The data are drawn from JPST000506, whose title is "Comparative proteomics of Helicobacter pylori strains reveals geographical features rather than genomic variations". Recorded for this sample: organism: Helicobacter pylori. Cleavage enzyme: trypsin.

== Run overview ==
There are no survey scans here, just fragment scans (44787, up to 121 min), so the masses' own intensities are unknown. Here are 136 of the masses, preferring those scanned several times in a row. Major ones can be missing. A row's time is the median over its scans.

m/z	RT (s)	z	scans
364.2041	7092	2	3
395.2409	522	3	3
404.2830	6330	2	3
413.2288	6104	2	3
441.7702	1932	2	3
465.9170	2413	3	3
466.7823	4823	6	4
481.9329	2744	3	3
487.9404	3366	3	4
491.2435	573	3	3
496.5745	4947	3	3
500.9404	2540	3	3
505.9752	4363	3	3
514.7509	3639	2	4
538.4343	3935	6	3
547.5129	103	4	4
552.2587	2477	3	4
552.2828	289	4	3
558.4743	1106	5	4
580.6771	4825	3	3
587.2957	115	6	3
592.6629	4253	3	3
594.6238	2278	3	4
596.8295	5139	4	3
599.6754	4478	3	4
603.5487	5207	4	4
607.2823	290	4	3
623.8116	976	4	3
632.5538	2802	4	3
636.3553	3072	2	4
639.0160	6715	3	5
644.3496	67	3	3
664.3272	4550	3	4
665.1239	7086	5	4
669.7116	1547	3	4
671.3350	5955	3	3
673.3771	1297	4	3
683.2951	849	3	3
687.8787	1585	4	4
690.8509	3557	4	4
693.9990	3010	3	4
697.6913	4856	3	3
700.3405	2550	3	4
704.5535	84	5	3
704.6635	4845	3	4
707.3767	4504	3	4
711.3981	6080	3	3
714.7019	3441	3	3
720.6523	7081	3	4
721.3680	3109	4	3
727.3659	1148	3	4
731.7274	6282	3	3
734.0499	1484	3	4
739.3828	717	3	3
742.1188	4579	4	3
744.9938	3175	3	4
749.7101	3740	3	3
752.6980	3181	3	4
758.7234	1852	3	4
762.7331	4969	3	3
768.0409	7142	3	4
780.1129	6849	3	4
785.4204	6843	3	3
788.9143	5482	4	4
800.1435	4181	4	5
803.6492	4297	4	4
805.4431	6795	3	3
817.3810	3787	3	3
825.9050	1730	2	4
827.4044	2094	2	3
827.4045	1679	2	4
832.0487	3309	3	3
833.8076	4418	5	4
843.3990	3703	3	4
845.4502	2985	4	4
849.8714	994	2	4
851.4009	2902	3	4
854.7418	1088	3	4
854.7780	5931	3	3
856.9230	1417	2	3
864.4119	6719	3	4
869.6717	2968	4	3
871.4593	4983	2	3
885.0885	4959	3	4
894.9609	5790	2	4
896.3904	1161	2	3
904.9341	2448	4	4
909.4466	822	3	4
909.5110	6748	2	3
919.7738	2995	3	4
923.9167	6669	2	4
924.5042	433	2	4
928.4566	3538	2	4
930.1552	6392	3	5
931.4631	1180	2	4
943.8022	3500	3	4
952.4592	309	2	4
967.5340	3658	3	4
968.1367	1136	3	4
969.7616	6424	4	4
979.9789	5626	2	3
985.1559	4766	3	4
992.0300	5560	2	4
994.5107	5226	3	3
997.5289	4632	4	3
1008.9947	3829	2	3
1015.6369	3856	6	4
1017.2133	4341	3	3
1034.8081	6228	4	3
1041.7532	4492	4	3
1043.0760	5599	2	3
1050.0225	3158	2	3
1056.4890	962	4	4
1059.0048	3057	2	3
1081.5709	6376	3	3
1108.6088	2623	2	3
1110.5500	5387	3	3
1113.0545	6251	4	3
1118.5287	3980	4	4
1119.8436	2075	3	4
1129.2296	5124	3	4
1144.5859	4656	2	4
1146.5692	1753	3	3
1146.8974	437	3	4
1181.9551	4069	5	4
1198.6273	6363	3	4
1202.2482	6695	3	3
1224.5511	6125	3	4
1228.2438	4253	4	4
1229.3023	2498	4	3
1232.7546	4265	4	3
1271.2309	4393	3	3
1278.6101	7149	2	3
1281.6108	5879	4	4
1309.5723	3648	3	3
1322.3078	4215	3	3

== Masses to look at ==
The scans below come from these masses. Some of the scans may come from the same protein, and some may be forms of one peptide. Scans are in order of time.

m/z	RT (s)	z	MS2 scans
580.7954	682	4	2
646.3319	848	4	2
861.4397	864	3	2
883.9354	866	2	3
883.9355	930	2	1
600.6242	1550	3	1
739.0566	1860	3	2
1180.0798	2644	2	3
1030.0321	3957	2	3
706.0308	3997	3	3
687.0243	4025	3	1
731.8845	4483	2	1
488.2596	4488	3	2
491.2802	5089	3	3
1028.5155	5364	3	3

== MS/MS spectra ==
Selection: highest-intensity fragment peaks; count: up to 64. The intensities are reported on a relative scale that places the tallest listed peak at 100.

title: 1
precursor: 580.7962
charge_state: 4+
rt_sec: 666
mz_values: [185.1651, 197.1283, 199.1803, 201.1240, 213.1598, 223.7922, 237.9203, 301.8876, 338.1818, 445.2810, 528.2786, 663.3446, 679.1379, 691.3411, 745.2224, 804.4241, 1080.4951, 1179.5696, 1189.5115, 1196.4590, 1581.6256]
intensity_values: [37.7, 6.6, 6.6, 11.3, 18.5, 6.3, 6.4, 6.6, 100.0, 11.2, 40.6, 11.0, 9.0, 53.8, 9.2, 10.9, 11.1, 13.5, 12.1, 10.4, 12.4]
What each peak is:
338.1818	y2
691.3411	b5
528.2786	b4
185.1651	internal IV-CO
213.1598	internal IV
663.3446	a5
804.4241	b6
Candidates, best first:
* RLEEYIVLC[Carbamidomethyl]QYRPFDYR (90%)
Source protein: site-specific DNA-methyltransferase (adenine-specific) (EGW01_07080, A0A3N5D4N6)

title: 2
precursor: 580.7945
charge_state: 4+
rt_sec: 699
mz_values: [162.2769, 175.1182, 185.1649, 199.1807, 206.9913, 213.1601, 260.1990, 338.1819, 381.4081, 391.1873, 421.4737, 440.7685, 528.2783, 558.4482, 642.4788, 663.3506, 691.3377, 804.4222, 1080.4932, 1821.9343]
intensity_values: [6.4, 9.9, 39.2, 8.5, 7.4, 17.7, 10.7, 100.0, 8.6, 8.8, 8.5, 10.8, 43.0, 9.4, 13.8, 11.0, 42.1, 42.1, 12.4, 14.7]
The same precursor as scan 1. Shared peaks include scan 1's b4, b5, b6 and y2.
What each peak is:
338.1819	y2
528.2783	b4
691.3377	b5
804.4222	b6
185.1649	internal IV-CO
213.1601	internal IV
175.1182	y1
Candidates, best first:
* RLEEYIVLC[Carbamidomethyl]QYRPFDYR (90%)
Source protein: site-specific DNA-methyltransferase (adenine-specific) (EGW01_07080, A0A3N5D4N6)

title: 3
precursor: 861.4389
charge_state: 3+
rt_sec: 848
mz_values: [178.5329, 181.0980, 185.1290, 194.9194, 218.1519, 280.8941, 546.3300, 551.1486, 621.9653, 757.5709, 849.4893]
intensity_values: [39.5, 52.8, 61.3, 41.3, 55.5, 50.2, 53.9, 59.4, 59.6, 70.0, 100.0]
What each peak is:
185.1290	b2
218.1519	y2
546.3300	y5
Candidates, best first:
* ALLEGHFLLSSGFHSNYYLQSAK (60%)
* something unlisted (40%)
Source protein: Orotate phosphoribosyltransferase (pyrE, A0ABD6QW42), if the peptide is right

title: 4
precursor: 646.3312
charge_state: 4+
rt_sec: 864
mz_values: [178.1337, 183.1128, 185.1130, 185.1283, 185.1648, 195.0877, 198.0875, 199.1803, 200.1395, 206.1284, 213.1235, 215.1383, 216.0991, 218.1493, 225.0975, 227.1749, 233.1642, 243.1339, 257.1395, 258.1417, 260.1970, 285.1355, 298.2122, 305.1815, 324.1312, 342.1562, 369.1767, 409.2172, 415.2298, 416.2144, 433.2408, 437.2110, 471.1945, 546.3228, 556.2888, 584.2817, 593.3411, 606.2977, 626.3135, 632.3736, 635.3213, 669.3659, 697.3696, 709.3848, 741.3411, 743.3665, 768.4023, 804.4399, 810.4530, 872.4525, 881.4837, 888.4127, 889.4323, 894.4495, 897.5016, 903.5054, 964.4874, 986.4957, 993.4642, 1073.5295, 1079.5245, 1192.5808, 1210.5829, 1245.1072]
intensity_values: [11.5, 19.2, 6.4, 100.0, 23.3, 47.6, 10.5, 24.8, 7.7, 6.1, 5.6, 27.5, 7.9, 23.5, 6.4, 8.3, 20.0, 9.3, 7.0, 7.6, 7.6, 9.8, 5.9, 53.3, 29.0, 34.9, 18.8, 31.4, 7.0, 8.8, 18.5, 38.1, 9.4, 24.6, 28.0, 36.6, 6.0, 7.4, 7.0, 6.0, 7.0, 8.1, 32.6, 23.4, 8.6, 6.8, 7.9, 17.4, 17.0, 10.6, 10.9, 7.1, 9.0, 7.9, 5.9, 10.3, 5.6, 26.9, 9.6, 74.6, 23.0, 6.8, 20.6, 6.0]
What each peak is:
185.1283	b2
1073.5295	y9
305.1815	y3
437.2110	internal LEGH
342.1562	internal GHF
324.1312	internal EGH
986.4957	y8
546.3228	y5
218.1493	y2
709.3848	y6
1210.5829	y10
433.2408	y4
881.4837	b8
872.4525	y7
471.1945	internal EGHF
416.2144	y4-NH3
768.4023	b7
200.1395	y2-H2O
415.2298	y4-H2O
1192.5808	y10-H2O
298.2122	b3
Candidates, best first:
* ALLEGHFLLSSGFHSNYYLQSAK (99%)
Source protein: Orotate phosphoribosyltransferase (pyrE, A0ABD6QW42)

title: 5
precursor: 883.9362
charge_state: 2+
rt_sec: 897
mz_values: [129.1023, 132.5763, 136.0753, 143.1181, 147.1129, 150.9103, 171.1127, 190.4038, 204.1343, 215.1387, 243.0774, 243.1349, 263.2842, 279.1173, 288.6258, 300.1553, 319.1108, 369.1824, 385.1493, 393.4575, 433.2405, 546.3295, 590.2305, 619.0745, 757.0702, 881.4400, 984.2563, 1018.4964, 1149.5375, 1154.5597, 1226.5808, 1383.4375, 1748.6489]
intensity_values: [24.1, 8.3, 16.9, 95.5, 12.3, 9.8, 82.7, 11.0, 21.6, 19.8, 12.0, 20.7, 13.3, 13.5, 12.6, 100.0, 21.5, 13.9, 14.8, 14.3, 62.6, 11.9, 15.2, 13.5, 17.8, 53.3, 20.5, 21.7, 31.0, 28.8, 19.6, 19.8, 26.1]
What each peak is:
300.1553	b3
143.1181	a2
171.1127	b2
433.2405	y4
881.4400	y8
129.1023	y1-H2O
204.1343	y2
243.1349	internal EI
215.1387	internal IT
136.0753	immonium Y
147.1129	y1
546.3295	y5
Candidates, best first:
* AVEIEASWGDYITQGK (99%)
Source protein: a variant or close relative of Ribonucleoside-diphosphate reductase subunit beta (nrdB, P55983)

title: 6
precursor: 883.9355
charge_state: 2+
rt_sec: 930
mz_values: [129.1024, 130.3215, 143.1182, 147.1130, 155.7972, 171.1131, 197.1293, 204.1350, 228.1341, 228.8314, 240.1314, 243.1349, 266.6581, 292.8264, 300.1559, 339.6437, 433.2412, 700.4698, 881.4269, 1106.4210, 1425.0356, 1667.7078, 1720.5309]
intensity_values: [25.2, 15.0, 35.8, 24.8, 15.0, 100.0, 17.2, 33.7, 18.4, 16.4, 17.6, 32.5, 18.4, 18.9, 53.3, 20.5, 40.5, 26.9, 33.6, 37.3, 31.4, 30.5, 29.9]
Same precursor as scan 5. Shared peaks include that scan's b2, b3, y1, y2 and y4.
What each peak is:
171.1131	b2
300.1559	b3
433.2412	y4
143.1182	a2
204.1350	y2
243.1349	internal EI
129.1024	y1-H2O
147.1130	y1
Candidates, best first:
* AVEIEASWGDYITQGK (90%)
Source protein: a variant or close relative of Ribonucleoside-diphosphate reductase subunit beta (nrdB, P55983)

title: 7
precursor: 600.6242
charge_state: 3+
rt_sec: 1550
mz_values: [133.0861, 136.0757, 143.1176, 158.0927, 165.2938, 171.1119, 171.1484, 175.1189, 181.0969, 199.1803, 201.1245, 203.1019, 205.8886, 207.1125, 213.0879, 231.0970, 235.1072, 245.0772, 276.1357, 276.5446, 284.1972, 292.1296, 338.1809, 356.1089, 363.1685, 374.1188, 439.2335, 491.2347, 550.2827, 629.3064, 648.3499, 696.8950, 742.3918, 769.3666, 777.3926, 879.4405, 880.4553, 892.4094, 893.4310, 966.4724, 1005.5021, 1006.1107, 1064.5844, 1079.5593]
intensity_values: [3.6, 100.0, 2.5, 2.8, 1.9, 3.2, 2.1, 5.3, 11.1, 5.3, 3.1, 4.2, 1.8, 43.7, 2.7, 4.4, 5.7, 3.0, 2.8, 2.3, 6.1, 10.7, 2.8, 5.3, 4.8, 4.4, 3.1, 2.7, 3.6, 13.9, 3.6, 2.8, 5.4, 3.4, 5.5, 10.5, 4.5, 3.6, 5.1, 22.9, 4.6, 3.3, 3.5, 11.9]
What each peak is:
136.0757	immonium Y
207.1125	a2
966.4724	y7
629.3064	y4
1079.5593	y8
292.1296	internal YQ
879.4405	y6
235.1072	b2
742.3918	y5
175.1189	y1
356.1089	internal EED-H2O
374.1188	internal EED
201.1245	internal LS
245.0772	internal ED
338.1809	y2
158.0927	y1-NH3
Candidates, best first:
* AYEEDILSHIYQYR (99%)
Source protein: Phosphoribosyltransferase (B0X56_04280, A0A2T6SR47)

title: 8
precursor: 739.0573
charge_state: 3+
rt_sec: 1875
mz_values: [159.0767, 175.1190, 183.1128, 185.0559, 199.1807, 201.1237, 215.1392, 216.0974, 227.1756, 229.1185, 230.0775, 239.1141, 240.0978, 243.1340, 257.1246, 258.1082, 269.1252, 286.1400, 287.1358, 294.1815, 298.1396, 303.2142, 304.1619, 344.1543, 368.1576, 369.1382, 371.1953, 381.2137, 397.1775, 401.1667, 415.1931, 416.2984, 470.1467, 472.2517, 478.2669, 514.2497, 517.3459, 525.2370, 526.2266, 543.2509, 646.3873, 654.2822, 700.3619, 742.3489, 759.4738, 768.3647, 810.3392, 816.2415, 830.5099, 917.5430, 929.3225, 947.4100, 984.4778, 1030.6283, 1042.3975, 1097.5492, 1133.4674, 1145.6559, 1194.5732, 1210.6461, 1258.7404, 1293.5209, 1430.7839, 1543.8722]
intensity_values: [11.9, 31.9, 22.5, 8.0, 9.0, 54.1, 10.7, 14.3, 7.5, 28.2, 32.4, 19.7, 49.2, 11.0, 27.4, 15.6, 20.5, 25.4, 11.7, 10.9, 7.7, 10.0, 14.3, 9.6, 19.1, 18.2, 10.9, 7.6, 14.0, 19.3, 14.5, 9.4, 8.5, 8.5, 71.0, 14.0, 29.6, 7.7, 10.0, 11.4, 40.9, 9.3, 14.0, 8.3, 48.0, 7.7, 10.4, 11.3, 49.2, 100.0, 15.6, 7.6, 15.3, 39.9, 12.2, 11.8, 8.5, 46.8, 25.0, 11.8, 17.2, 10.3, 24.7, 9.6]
What each peak is:
917.5430	y8
201.1237	internal LS
240.0978	internal QE-H2O
830.5099	y7
759.4738	y6
1145.6559	y10
646.3873	y5
1030.6283	y9
175.1190	y1
517.3459	y4
229.1185	internal DL
257.1246	internal QQ
286.1400	internal LGD
1430.7839	y13
183.1128	internal LS-H2O
269.1252	b3-H2O
401.1667	internal GDLD
1258.7404	y11
258.1082	internal QE
415.1931	b4
216.0974	internal SQ
159.0767	b2
287.1358	b3
543.2509	b5
243.1340	internal EL
371.1953	internal QEL
215.1392	internal TL
526.2266	b5-NH3
303.2142	y2
344.1543	internal SQQ
1543.8722	y14
416.2984	y3
654.2822	b6-H2O
525.2370	b5-H2O
Candidates, best first:
* ASQQQELGDLDLSALETLKR (99%)
Source protein: a variant or close relative of Large ribosomal subunit protein uL3 (rplC, P56031)

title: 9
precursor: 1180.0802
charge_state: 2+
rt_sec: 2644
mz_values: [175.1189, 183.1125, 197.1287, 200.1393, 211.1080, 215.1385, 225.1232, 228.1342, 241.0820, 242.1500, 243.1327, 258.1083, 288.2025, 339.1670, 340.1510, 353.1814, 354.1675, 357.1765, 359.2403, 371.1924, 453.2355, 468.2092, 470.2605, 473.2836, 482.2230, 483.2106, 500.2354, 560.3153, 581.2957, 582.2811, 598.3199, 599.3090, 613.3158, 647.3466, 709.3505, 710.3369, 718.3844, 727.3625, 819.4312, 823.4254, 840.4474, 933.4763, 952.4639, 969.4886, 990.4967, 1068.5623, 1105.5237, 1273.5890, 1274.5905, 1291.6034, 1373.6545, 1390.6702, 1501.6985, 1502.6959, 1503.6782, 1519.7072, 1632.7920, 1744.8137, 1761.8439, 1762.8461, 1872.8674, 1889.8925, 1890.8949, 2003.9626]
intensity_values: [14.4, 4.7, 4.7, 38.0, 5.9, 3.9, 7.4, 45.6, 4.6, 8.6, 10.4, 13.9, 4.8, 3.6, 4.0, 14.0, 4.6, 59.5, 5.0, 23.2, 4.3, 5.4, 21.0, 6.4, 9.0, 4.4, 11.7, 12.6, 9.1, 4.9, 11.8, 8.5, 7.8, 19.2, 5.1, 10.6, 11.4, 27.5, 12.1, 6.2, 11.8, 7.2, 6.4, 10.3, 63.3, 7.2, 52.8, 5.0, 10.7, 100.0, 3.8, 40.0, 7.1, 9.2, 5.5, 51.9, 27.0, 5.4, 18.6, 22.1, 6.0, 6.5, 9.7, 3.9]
What each peak is: no ion series assigned
Candidates, best first: not identified

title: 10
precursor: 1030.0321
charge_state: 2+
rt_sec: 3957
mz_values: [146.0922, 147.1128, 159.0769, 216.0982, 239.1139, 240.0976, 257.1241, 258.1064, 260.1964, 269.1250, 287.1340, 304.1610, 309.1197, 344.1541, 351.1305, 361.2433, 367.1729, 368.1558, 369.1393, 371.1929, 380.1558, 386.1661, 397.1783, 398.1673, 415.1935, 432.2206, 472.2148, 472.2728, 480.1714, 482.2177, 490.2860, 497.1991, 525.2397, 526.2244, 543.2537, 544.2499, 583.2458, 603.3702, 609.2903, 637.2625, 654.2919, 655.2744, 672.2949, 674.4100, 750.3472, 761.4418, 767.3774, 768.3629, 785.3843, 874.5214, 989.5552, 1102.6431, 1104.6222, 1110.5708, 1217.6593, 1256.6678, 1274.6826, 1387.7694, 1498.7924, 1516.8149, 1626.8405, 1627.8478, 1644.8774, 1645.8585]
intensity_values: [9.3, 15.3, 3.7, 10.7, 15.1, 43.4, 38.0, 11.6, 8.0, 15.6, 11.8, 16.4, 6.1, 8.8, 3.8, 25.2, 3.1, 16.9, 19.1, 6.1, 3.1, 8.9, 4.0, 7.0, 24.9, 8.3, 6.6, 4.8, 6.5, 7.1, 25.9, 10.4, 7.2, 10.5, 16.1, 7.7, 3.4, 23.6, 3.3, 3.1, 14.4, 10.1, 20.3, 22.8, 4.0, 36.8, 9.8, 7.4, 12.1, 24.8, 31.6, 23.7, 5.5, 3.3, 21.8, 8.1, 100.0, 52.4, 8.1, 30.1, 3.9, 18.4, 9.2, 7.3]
Against scan 8, the neutral mass is about 156.10 Da lighter. Recurring here: scan 8's b2, b3, b4 and b5. Moved by the same mass: scan 8's y2 to 147.1128 (y1 here), y3 to 260.1964 (y2 here), y4 to 361.2433 (y3 here), y5 to 490.2860 (y4 here), y6 to 603.3702 (y5 here).
What each peak is:
1274.6826	y12
1387.7694	y13
240.0976	internal QE-H2O
257.1241	internal QQ
761.4418	y7
989.5552	y9
1516.8149	y14
490.2860	y4
361.2433	y3
415.1935	b4
874.5214	y8
1102.6431	y10
603.3702	y5
674.4100	y6
1217.6593	y11
672.2949	b6
1627.8478	y15-NH3
368.1558	internal QQE-H2O
543.2537	b5
269.1250	b3-H2O
147.1128	y1
654.2919	b6-H2O
785.3843	b7
287.1340	b3
258.1064	internal QE
216.0982	internal SQ
526.2244	b5-NH3
655.2744	b6-NH3
767.3774	b7-H2O
1644.8774	y15
386.1661	internal QQE
344.1541	internal SQQ
1256.6678	y12-H2O
1498.7924	y14-H2O
260.1964	y2
768.3629	b7-NH3
525.2397	b5-H2O
398.1673	b4-NH3
472.2148	internal SQQQ
371.1929	internal QEL
472.2728	y4-H2O
397.1783	b4-H2O
1626.8405	y15-H2O
159.0769	b2
Candidates, best first:
* ASQQQELGDLDLSALETLK (99%)
Source protein: a variant or close relative of Large ribosomal subunit protein uL3 (rplC, P56031)

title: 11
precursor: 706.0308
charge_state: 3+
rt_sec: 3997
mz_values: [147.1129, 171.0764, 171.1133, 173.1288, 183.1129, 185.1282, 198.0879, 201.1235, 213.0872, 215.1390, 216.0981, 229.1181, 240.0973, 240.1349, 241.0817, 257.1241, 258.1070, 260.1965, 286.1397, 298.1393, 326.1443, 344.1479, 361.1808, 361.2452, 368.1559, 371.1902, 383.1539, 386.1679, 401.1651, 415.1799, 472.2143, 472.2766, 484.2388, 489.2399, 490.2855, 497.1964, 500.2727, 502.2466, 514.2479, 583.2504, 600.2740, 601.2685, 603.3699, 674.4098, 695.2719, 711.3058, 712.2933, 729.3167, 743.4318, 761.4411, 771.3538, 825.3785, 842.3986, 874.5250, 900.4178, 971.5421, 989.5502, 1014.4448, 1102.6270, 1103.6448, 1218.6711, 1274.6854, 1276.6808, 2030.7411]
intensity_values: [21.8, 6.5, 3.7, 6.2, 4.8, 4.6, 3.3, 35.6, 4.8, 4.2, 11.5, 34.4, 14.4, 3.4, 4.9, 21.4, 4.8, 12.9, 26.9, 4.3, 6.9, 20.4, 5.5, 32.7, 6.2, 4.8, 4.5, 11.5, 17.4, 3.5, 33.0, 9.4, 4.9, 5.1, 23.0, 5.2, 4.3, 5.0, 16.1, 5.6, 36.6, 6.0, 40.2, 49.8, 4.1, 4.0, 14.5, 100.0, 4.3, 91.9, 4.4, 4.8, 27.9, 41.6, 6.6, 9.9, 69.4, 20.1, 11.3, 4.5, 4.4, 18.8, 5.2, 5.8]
Against scan 10, this peptide measures about 57.02 Da heavier. Shared peaks include scan 10's y4, y5, y6, y7, y8, y9, y10 and y12. Moved by the same mass: that scan's b2 to 216.0981, b4 to 472.2143, b5 to 600.2740, b6 to 729.3167, b7 to 842.3986.
What each peak is:
729.3167	b6
761.4411	y7
989.5502	y9
674.4098	y6
874.5250	y8
603.3699	y5
600.2740	b5
201.1235	internal LS
229.1181	internal DL
472.2143	b4
361.2452	y3
842.3986	b7
286.1397	internal LGD
490.2855	y4
147.1129	y1
257.1241	internal QQ
344.1479	internal DLD
1014.4448	b9
1274.6854	y12
401.1651	internal GDLD
712.2933	b6-NH3
240.0973	internal QE-H2O
260.1965	y2
386.1679	internal QQE
216.0981	b2
1102.6270	y10
971.5421	y9-H2O
472.2766	y4-H2O
326.1443	b3-H2O
368.1559	internal QQE-H2O
173.1288	internal LS-CO
583.2504	b5-NH3
825.3785	b7-NH3
183.1129	internal LS-H2O
371.1902	internal QEL
258.1070	internal QE
185.1282	internal AL
743.4318	y7-H2O
215.1390	internal TL
711.3058	b6-H2O
171.1133	internal LG
415.1799	internal ELGD
198.0879	b2-H2O
Candidates, best first:
* [Carbamidomethyl]-ASQQQELGDLDLSALETLK (70%)
* something unlisted (30%)
Source protein: a variant or close relative of Large ribosomal subunit protein uL3 (rplC, P56031), if the peptide is right

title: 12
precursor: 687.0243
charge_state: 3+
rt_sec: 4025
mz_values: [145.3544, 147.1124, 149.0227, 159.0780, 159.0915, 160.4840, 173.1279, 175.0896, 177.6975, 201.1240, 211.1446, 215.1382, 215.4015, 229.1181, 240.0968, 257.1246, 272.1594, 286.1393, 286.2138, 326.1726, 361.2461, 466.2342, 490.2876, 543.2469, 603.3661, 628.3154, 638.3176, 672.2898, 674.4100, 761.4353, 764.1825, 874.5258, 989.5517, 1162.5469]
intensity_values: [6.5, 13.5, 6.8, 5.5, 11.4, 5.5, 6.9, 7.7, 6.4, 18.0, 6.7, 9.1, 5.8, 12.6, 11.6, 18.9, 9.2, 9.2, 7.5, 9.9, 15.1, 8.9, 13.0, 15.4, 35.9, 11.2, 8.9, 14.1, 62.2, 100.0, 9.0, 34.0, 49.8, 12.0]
Same neutral mass as scan 10, at another charge. The peaks in common include that scan's y1, y3, y4, y5, y6, y7, y8 and y9.
What each peak is:
761.4353	y7
674.4100	y6
989.5517	y9
603.3661	y5
874.5258	y8
257.1246	internal QQ
201.1240	internal LS
543.2469	b5
361.2461	y3
672.2898	b6
147.1124	y1
490.2876	y4
229.1181	internal DL
272.1594	internal LSA
286.1393	internal LGD
215.1382	internal TL
173.1279	internal LS-CO
159.0780	b2
Candidates, best first:
* ASQQQELGDLDLSALETLK (99%)
Source protein: a variant or close relative of Large ribosomal subunit protein uL3 (rplC, P56031)

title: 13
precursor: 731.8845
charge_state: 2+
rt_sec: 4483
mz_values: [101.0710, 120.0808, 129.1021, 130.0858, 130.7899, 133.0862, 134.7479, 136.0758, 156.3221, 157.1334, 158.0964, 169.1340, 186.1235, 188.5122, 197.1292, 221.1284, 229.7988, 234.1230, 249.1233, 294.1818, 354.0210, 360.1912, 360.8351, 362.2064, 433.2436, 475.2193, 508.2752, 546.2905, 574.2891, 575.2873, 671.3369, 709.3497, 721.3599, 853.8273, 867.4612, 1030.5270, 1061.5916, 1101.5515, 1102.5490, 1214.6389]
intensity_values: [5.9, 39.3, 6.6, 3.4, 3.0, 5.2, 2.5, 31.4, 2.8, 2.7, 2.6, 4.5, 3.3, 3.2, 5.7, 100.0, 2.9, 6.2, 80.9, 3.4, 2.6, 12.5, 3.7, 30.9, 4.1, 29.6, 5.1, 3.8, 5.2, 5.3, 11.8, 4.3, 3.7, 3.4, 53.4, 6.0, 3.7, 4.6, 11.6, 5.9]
What each peak is:
221.1284	a2
249.1233	b2
867.4612	y7
120.0808	immonium F
136.0758	immonium Y
362.2064	b3
475.2193	internal PVYD
360.1912	internal YPV
671.3369	y5
129.1021	y1-H2O
1030.5270	y8
1214.6389	y10
197.1292	internal PV
574.2891	internal PVYDV
508.2752	y4
1101.5515	y9
169.1340	internal PV-CO
433.2436	b4
294.1818	y2
130.0858	y1-NH3
Candidates, best first:
* TFLAYPVYDVFK (99%)
Source protein: site-specific DNA-methyltransferase (adenine-specific) (EGW01_07080, A0A3N5D4N6)

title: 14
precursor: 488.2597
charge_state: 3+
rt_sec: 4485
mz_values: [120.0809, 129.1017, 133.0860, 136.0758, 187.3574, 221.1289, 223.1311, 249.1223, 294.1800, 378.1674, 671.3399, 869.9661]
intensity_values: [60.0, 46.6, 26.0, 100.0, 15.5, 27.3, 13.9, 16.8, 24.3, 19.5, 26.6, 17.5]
Same neutral mass as scan 13, in a different charge state and at about the same time. Recurring here: that scan's b2, y2 and y5.
What each peak is:
136.0758	immonium Y
120.0809	immonium F
129.1017	y1-H2O
221.1289	a2
671.3399	y5
294.1800	y2
378.1674	internal VYD
249.1223	b2
Candidates, best first:
* TFLAYPVYDVFK (90%)
Source protein: site-specific DNA-methyltransferase (adenine-specific) (EGW01_07080, A0A3N5D4N6)

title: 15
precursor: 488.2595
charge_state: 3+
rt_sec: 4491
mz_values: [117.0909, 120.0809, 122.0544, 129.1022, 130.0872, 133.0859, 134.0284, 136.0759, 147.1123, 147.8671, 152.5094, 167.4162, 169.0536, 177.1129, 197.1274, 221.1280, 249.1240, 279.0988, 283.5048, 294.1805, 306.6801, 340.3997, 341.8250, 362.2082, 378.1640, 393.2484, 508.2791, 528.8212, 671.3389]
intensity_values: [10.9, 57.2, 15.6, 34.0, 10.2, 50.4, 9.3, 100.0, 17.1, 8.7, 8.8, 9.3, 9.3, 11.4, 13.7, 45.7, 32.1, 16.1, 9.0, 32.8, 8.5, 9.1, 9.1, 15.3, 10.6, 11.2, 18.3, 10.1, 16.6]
The same precursor as scan 14 and at about the same time. Shared peaks include scan 14's b2, y2 and y5.
What each peak is:
136.0759	immonium Y
120.0809	immonium F
221.1280	a2
129.1022	y1-H2O
294.1805	y2
249.1240	b2
508.2791	y4
147.1123	y1
671.3389	y5
279.0988	internal YD
362.2082	b3
197.1274	y3^2
393.2484	y3
378.1640	internal VYD
130.0872	y1-NH3
Candidates, best first:
* TFLAYPVYDVFK (99%)
Source protein: site-specific DNA-methyltransferase (adenine-specific) (EGW01_07080, A0A3N5D4N6)

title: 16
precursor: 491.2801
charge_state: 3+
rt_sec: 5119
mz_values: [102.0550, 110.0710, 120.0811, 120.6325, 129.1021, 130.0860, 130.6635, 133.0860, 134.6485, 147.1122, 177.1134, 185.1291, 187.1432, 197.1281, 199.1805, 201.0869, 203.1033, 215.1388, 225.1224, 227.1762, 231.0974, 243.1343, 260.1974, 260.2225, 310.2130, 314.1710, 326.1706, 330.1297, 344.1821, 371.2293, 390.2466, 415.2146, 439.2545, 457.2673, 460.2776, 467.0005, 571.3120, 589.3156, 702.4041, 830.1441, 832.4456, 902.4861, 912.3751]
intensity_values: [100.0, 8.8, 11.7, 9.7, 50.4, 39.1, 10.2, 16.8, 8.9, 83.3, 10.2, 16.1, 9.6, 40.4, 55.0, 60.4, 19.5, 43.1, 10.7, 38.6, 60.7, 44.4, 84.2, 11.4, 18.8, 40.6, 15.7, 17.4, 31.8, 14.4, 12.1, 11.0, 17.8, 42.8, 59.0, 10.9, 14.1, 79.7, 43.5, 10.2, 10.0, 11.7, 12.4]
What each peak is:
102.0550	immonium E
260.1974	y2
147.1122	y1
589.3156	y5
231.0974	internal TE
201.0869	internal AE
460.2776	y4
199.1805	a2
129.1021	y1-H2O
243.1343	internal EL
702.4041	y6
215.1388	internal LT
457.2673	b4
314.1710	internal ELA
197.1281	internal LT-H2O
130.0860	y1-NH3
227.1762	b2
344.1821	internal LTE
203.1033	internal TE-CO
310.2130	b3-H2O
439.2545	b4-H2O
330.1297	internal EAE
185.1291	internal LA
326.1706	internal LTE-H2O
371.2293	y3-H2O
571.3120	y5-H2O
902.4861	y8
225.1224	internal EL-H2O
187.1432	internal LT-CO
Candidates, best first:
* LLTELAELEAEIK (50%)
* LLTELAEIEAEIK (50%)
I/L variants: identical fragment masses.
Source protein: Ribbon-helix-helix protein CopG domain-containing protein (B0X41_04900, A0AB36KF63)

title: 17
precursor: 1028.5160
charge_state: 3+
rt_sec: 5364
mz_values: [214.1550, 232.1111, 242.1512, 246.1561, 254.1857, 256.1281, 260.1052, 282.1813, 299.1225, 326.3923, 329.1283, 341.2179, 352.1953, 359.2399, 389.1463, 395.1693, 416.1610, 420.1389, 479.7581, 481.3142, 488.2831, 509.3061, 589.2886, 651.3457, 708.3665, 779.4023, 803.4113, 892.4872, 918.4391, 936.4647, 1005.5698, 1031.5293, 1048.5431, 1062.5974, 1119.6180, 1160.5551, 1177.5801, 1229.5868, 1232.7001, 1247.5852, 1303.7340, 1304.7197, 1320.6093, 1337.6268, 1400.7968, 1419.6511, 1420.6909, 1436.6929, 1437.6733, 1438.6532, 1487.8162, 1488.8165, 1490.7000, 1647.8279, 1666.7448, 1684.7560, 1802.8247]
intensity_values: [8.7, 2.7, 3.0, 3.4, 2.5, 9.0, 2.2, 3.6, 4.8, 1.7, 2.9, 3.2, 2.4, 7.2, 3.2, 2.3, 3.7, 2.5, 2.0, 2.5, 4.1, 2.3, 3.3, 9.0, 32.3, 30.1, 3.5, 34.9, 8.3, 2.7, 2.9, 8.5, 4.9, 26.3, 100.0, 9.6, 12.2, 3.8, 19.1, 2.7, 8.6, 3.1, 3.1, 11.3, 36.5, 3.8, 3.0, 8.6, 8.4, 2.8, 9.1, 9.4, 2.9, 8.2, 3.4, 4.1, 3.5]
What each peak is:
1119.6180	y11
1400.7968	y14
892.4872	y8
708.3665	y6
779.4023	y7
1062.5974	y10
1232.7001	y12
1177.5801	b10
1337.6268	b11
1160.5551	b10-NH3
1488.8165	y15 M+1
1487.8162	y15
651.3457	y5
256.1281	internal SPA
214.1550	a2
1436.6929	b12
1303.7340	y13
1031.5293	b9-NH3
918.4391	b8-NH3
1647.8279	y16
359.2399	y3
1048.5431	b9
488.2831	y4
1419.6511	b12-NH3
416.1610	internal C[Carbamidomethyl]SPA
282.1813	internal PAI
803.4113	b7-NH3
1666.7448	b14-NH3
246.1561	y2
589.2886	b10^2
389.1463	internal EC[Carbamidomethyl]V
341.2179	internal IGGI
242.1512	b2
1005.5698	y9
232.1111	internal C[Carbamidomethyl]V-CO
420.1389	internal C[Carbamidomethyl]VC[Carbamidomethyl]
352.1953	b3-H2O
509.3061	internal PAIGGI
260.1052	internal C[Carbamidomethyl]V
Candidates, best first:
* QIQEAHLDIEC[Carbamidomethyl]VC[Carbamidomethyl]SPAIGGILAGYELAR (99%)
Source protein: Orotate phosphoribosyltransferase (pyrE, A0ABD6QW42)

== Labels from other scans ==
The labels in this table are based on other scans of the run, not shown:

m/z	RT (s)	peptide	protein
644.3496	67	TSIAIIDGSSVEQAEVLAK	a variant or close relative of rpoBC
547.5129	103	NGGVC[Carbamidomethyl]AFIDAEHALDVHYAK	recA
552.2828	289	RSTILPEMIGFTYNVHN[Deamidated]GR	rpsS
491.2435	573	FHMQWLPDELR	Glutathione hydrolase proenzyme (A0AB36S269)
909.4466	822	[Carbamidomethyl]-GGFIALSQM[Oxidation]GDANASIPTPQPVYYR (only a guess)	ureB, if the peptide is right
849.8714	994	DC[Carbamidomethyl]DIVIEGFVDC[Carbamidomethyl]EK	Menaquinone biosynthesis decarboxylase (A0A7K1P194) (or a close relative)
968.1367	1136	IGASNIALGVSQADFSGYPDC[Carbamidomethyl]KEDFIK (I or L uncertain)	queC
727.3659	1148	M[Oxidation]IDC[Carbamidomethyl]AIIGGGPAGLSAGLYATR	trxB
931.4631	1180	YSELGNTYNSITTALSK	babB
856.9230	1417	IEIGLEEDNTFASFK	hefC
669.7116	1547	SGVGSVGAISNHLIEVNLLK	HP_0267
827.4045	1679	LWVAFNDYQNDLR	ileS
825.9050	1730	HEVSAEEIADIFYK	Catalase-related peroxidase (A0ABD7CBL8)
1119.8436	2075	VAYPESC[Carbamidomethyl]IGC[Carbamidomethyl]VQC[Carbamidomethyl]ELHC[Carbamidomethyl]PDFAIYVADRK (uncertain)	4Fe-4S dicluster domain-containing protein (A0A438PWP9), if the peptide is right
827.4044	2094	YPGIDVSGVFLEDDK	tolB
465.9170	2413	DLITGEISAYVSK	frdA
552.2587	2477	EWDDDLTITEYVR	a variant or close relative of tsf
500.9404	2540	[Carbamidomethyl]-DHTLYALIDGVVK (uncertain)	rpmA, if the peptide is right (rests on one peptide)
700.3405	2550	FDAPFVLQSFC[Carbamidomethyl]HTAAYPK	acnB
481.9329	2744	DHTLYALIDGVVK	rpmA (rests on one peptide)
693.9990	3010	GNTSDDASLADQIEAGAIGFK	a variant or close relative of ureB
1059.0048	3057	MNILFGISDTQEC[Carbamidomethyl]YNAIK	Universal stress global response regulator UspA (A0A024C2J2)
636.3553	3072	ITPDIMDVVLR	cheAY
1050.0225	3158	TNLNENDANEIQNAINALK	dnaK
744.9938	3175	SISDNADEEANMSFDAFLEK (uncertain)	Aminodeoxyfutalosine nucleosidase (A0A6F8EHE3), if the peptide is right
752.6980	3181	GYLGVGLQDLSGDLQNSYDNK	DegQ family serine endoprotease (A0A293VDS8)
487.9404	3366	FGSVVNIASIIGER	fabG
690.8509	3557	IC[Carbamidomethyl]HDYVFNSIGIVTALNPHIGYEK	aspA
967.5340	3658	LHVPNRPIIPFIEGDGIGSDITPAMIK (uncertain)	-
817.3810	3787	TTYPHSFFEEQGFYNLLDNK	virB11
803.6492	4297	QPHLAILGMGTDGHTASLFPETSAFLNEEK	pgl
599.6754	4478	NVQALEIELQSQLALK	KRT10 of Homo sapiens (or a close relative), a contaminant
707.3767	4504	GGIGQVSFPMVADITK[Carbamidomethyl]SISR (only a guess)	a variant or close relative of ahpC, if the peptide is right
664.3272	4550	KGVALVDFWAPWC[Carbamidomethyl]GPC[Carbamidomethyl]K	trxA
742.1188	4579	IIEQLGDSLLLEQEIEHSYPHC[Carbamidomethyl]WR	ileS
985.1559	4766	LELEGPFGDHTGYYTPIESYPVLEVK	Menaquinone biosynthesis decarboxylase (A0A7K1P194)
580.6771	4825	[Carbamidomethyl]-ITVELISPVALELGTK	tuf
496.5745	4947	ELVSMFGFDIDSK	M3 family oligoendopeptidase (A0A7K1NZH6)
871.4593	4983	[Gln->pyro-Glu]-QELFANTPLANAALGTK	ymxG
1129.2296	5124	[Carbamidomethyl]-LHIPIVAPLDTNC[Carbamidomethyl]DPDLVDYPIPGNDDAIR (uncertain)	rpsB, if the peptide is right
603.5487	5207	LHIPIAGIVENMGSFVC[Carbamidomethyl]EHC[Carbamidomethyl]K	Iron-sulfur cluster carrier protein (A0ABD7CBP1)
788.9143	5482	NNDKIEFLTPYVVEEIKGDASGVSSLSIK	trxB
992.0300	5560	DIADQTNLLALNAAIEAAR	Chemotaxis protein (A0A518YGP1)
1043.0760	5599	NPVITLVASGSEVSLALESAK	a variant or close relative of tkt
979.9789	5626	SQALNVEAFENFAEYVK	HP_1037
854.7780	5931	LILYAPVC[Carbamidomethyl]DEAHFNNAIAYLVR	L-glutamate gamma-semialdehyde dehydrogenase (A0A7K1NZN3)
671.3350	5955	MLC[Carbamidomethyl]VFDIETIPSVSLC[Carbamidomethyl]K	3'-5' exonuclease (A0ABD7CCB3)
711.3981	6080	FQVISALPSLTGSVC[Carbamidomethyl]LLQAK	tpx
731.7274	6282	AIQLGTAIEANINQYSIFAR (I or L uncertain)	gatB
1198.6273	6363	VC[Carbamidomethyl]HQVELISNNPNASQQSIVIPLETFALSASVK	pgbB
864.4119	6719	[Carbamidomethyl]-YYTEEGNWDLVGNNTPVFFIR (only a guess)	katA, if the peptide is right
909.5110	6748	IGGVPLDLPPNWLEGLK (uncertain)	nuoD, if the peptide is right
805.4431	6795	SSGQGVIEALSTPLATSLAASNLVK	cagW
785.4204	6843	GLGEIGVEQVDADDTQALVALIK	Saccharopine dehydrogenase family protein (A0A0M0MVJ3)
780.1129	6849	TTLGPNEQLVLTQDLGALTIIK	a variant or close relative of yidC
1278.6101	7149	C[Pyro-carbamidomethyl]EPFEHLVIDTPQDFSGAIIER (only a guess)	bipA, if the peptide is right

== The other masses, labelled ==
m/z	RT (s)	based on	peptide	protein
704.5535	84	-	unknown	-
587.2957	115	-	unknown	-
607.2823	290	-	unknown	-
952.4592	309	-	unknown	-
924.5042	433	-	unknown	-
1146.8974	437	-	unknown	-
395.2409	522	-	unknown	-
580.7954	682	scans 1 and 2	RLEEYIVLC[Carbamidomethyl]QYRPFDYR	site-specific DNA-methyltransferase (adenine-specific) (A0A3N5D4N6)
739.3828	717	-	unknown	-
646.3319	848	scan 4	ALLEGHFLLSSGFHSNYYLQSAK	pyrE
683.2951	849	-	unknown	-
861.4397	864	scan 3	ALLEGHFLLSSGFHSNYYLQSAK (uncertain)	pyrE, if the peptide is right
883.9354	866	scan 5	AVEIEASWGDYITQGK	a variant or close relative of nrdB
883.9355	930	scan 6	AVEIEASWGDYITQGK	a variant or close relative of nrdB
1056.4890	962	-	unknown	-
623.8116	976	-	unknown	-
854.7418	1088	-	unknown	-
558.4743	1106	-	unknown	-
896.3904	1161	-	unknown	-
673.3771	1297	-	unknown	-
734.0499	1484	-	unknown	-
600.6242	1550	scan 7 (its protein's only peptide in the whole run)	AYEEDILSHIYQYR	Phosphoribosyltransferase (A0A2T6SR47) (rests on one peptide)
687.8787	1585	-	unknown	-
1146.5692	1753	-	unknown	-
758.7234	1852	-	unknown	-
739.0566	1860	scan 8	ASQQQELGDLDLSALETLKR	a variant or close relative of rplC
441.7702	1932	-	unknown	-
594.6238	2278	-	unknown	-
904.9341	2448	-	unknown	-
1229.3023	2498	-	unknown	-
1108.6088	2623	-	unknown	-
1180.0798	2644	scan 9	unknown	-
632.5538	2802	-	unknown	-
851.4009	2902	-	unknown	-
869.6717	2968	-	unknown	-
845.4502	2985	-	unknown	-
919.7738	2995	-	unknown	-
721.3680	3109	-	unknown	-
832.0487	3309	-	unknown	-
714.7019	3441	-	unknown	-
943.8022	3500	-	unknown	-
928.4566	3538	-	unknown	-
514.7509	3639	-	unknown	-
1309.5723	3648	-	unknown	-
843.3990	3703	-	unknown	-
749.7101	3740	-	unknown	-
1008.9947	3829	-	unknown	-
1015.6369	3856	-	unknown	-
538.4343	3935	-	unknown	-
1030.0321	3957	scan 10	ASQQQELGDLDLSALETLK	a variant or close relative of rplC
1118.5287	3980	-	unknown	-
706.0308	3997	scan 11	[Carbamidomethyl]-ASQQQELGDLDLSALETLK (uncertain)	a variant or close relative of rplC, if the peptide is right
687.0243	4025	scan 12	ASQQQELGDLDLSALETLK	a variant or close relative of rplC
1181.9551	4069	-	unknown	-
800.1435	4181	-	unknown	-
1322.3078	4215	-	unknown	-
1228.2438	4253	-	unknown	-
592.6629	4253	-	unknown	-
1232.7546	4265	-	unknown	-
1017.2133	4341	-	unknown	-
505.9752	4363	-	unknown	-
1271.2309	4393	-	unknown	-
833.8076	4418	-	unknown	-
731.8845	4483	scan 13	TFLAYPVYDVFK	site-specific DNA-methyltransferase (adenine-specific) (A0A3N5D4N6)
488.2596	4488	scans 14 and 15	TFLAYPVYDVFK	site-specific DNA-methyltransferase (adenine-specific) (A0A3N5D4N6)
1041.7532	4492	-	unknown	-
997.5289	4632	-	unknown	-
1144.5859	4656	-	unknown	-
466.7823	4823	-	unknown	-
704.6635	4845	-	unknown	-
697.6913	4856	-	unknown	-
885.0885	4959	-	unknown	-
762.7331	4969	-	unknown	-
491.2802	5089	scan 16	LLTELAELEAEIK (I or L uncertain)	Ribbon-helix-helix protein CopG domain-containing protein (A0AB36KF63)
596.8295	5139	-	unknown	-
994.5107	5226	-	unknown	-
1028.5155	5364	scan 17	QIQEAHLDIEC[Carbamidomethyl]VC[Carbamidomethyl]SPAIGGILAGYELAR	pyrE
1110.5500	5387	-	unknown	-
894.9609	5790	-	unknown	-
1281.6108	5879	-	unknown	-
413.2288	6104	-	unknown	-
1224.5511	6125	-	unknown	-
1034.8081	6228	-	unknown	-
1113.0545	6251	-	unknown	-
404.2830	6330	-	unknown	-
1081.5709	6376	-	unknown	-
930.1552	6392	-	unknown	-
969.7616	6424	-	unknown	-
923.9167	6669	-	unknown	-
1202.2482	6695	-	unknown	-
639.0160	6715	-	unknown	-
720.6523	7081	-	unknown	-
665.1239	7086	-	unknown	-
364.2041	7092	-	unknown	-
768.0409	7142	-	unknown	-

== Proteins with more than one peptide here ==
- Scans 1, 2, 13, 14 and 15: 2 peptides of site-specific DNA-methyltransferase (adenine-specific) (EGW01_07080, A0A3N5D4N6). These scans cover residues 791-807 and 817-828 of its 833 residues.
- Scans 4 and 17: 2 peptides of Orotate phosphoribosyltransferase (pyrE, A0ABD6QW42). These scans cover residues 12-34 and 52-79 of its 201 residues. Scan 3 may belong here too.
- Scans 8, 10 and 12: 2 peptides of Large ribosomal subunit protein uL3 (rplC, P56031) or of its close relatives. Scan 11 may belong here too.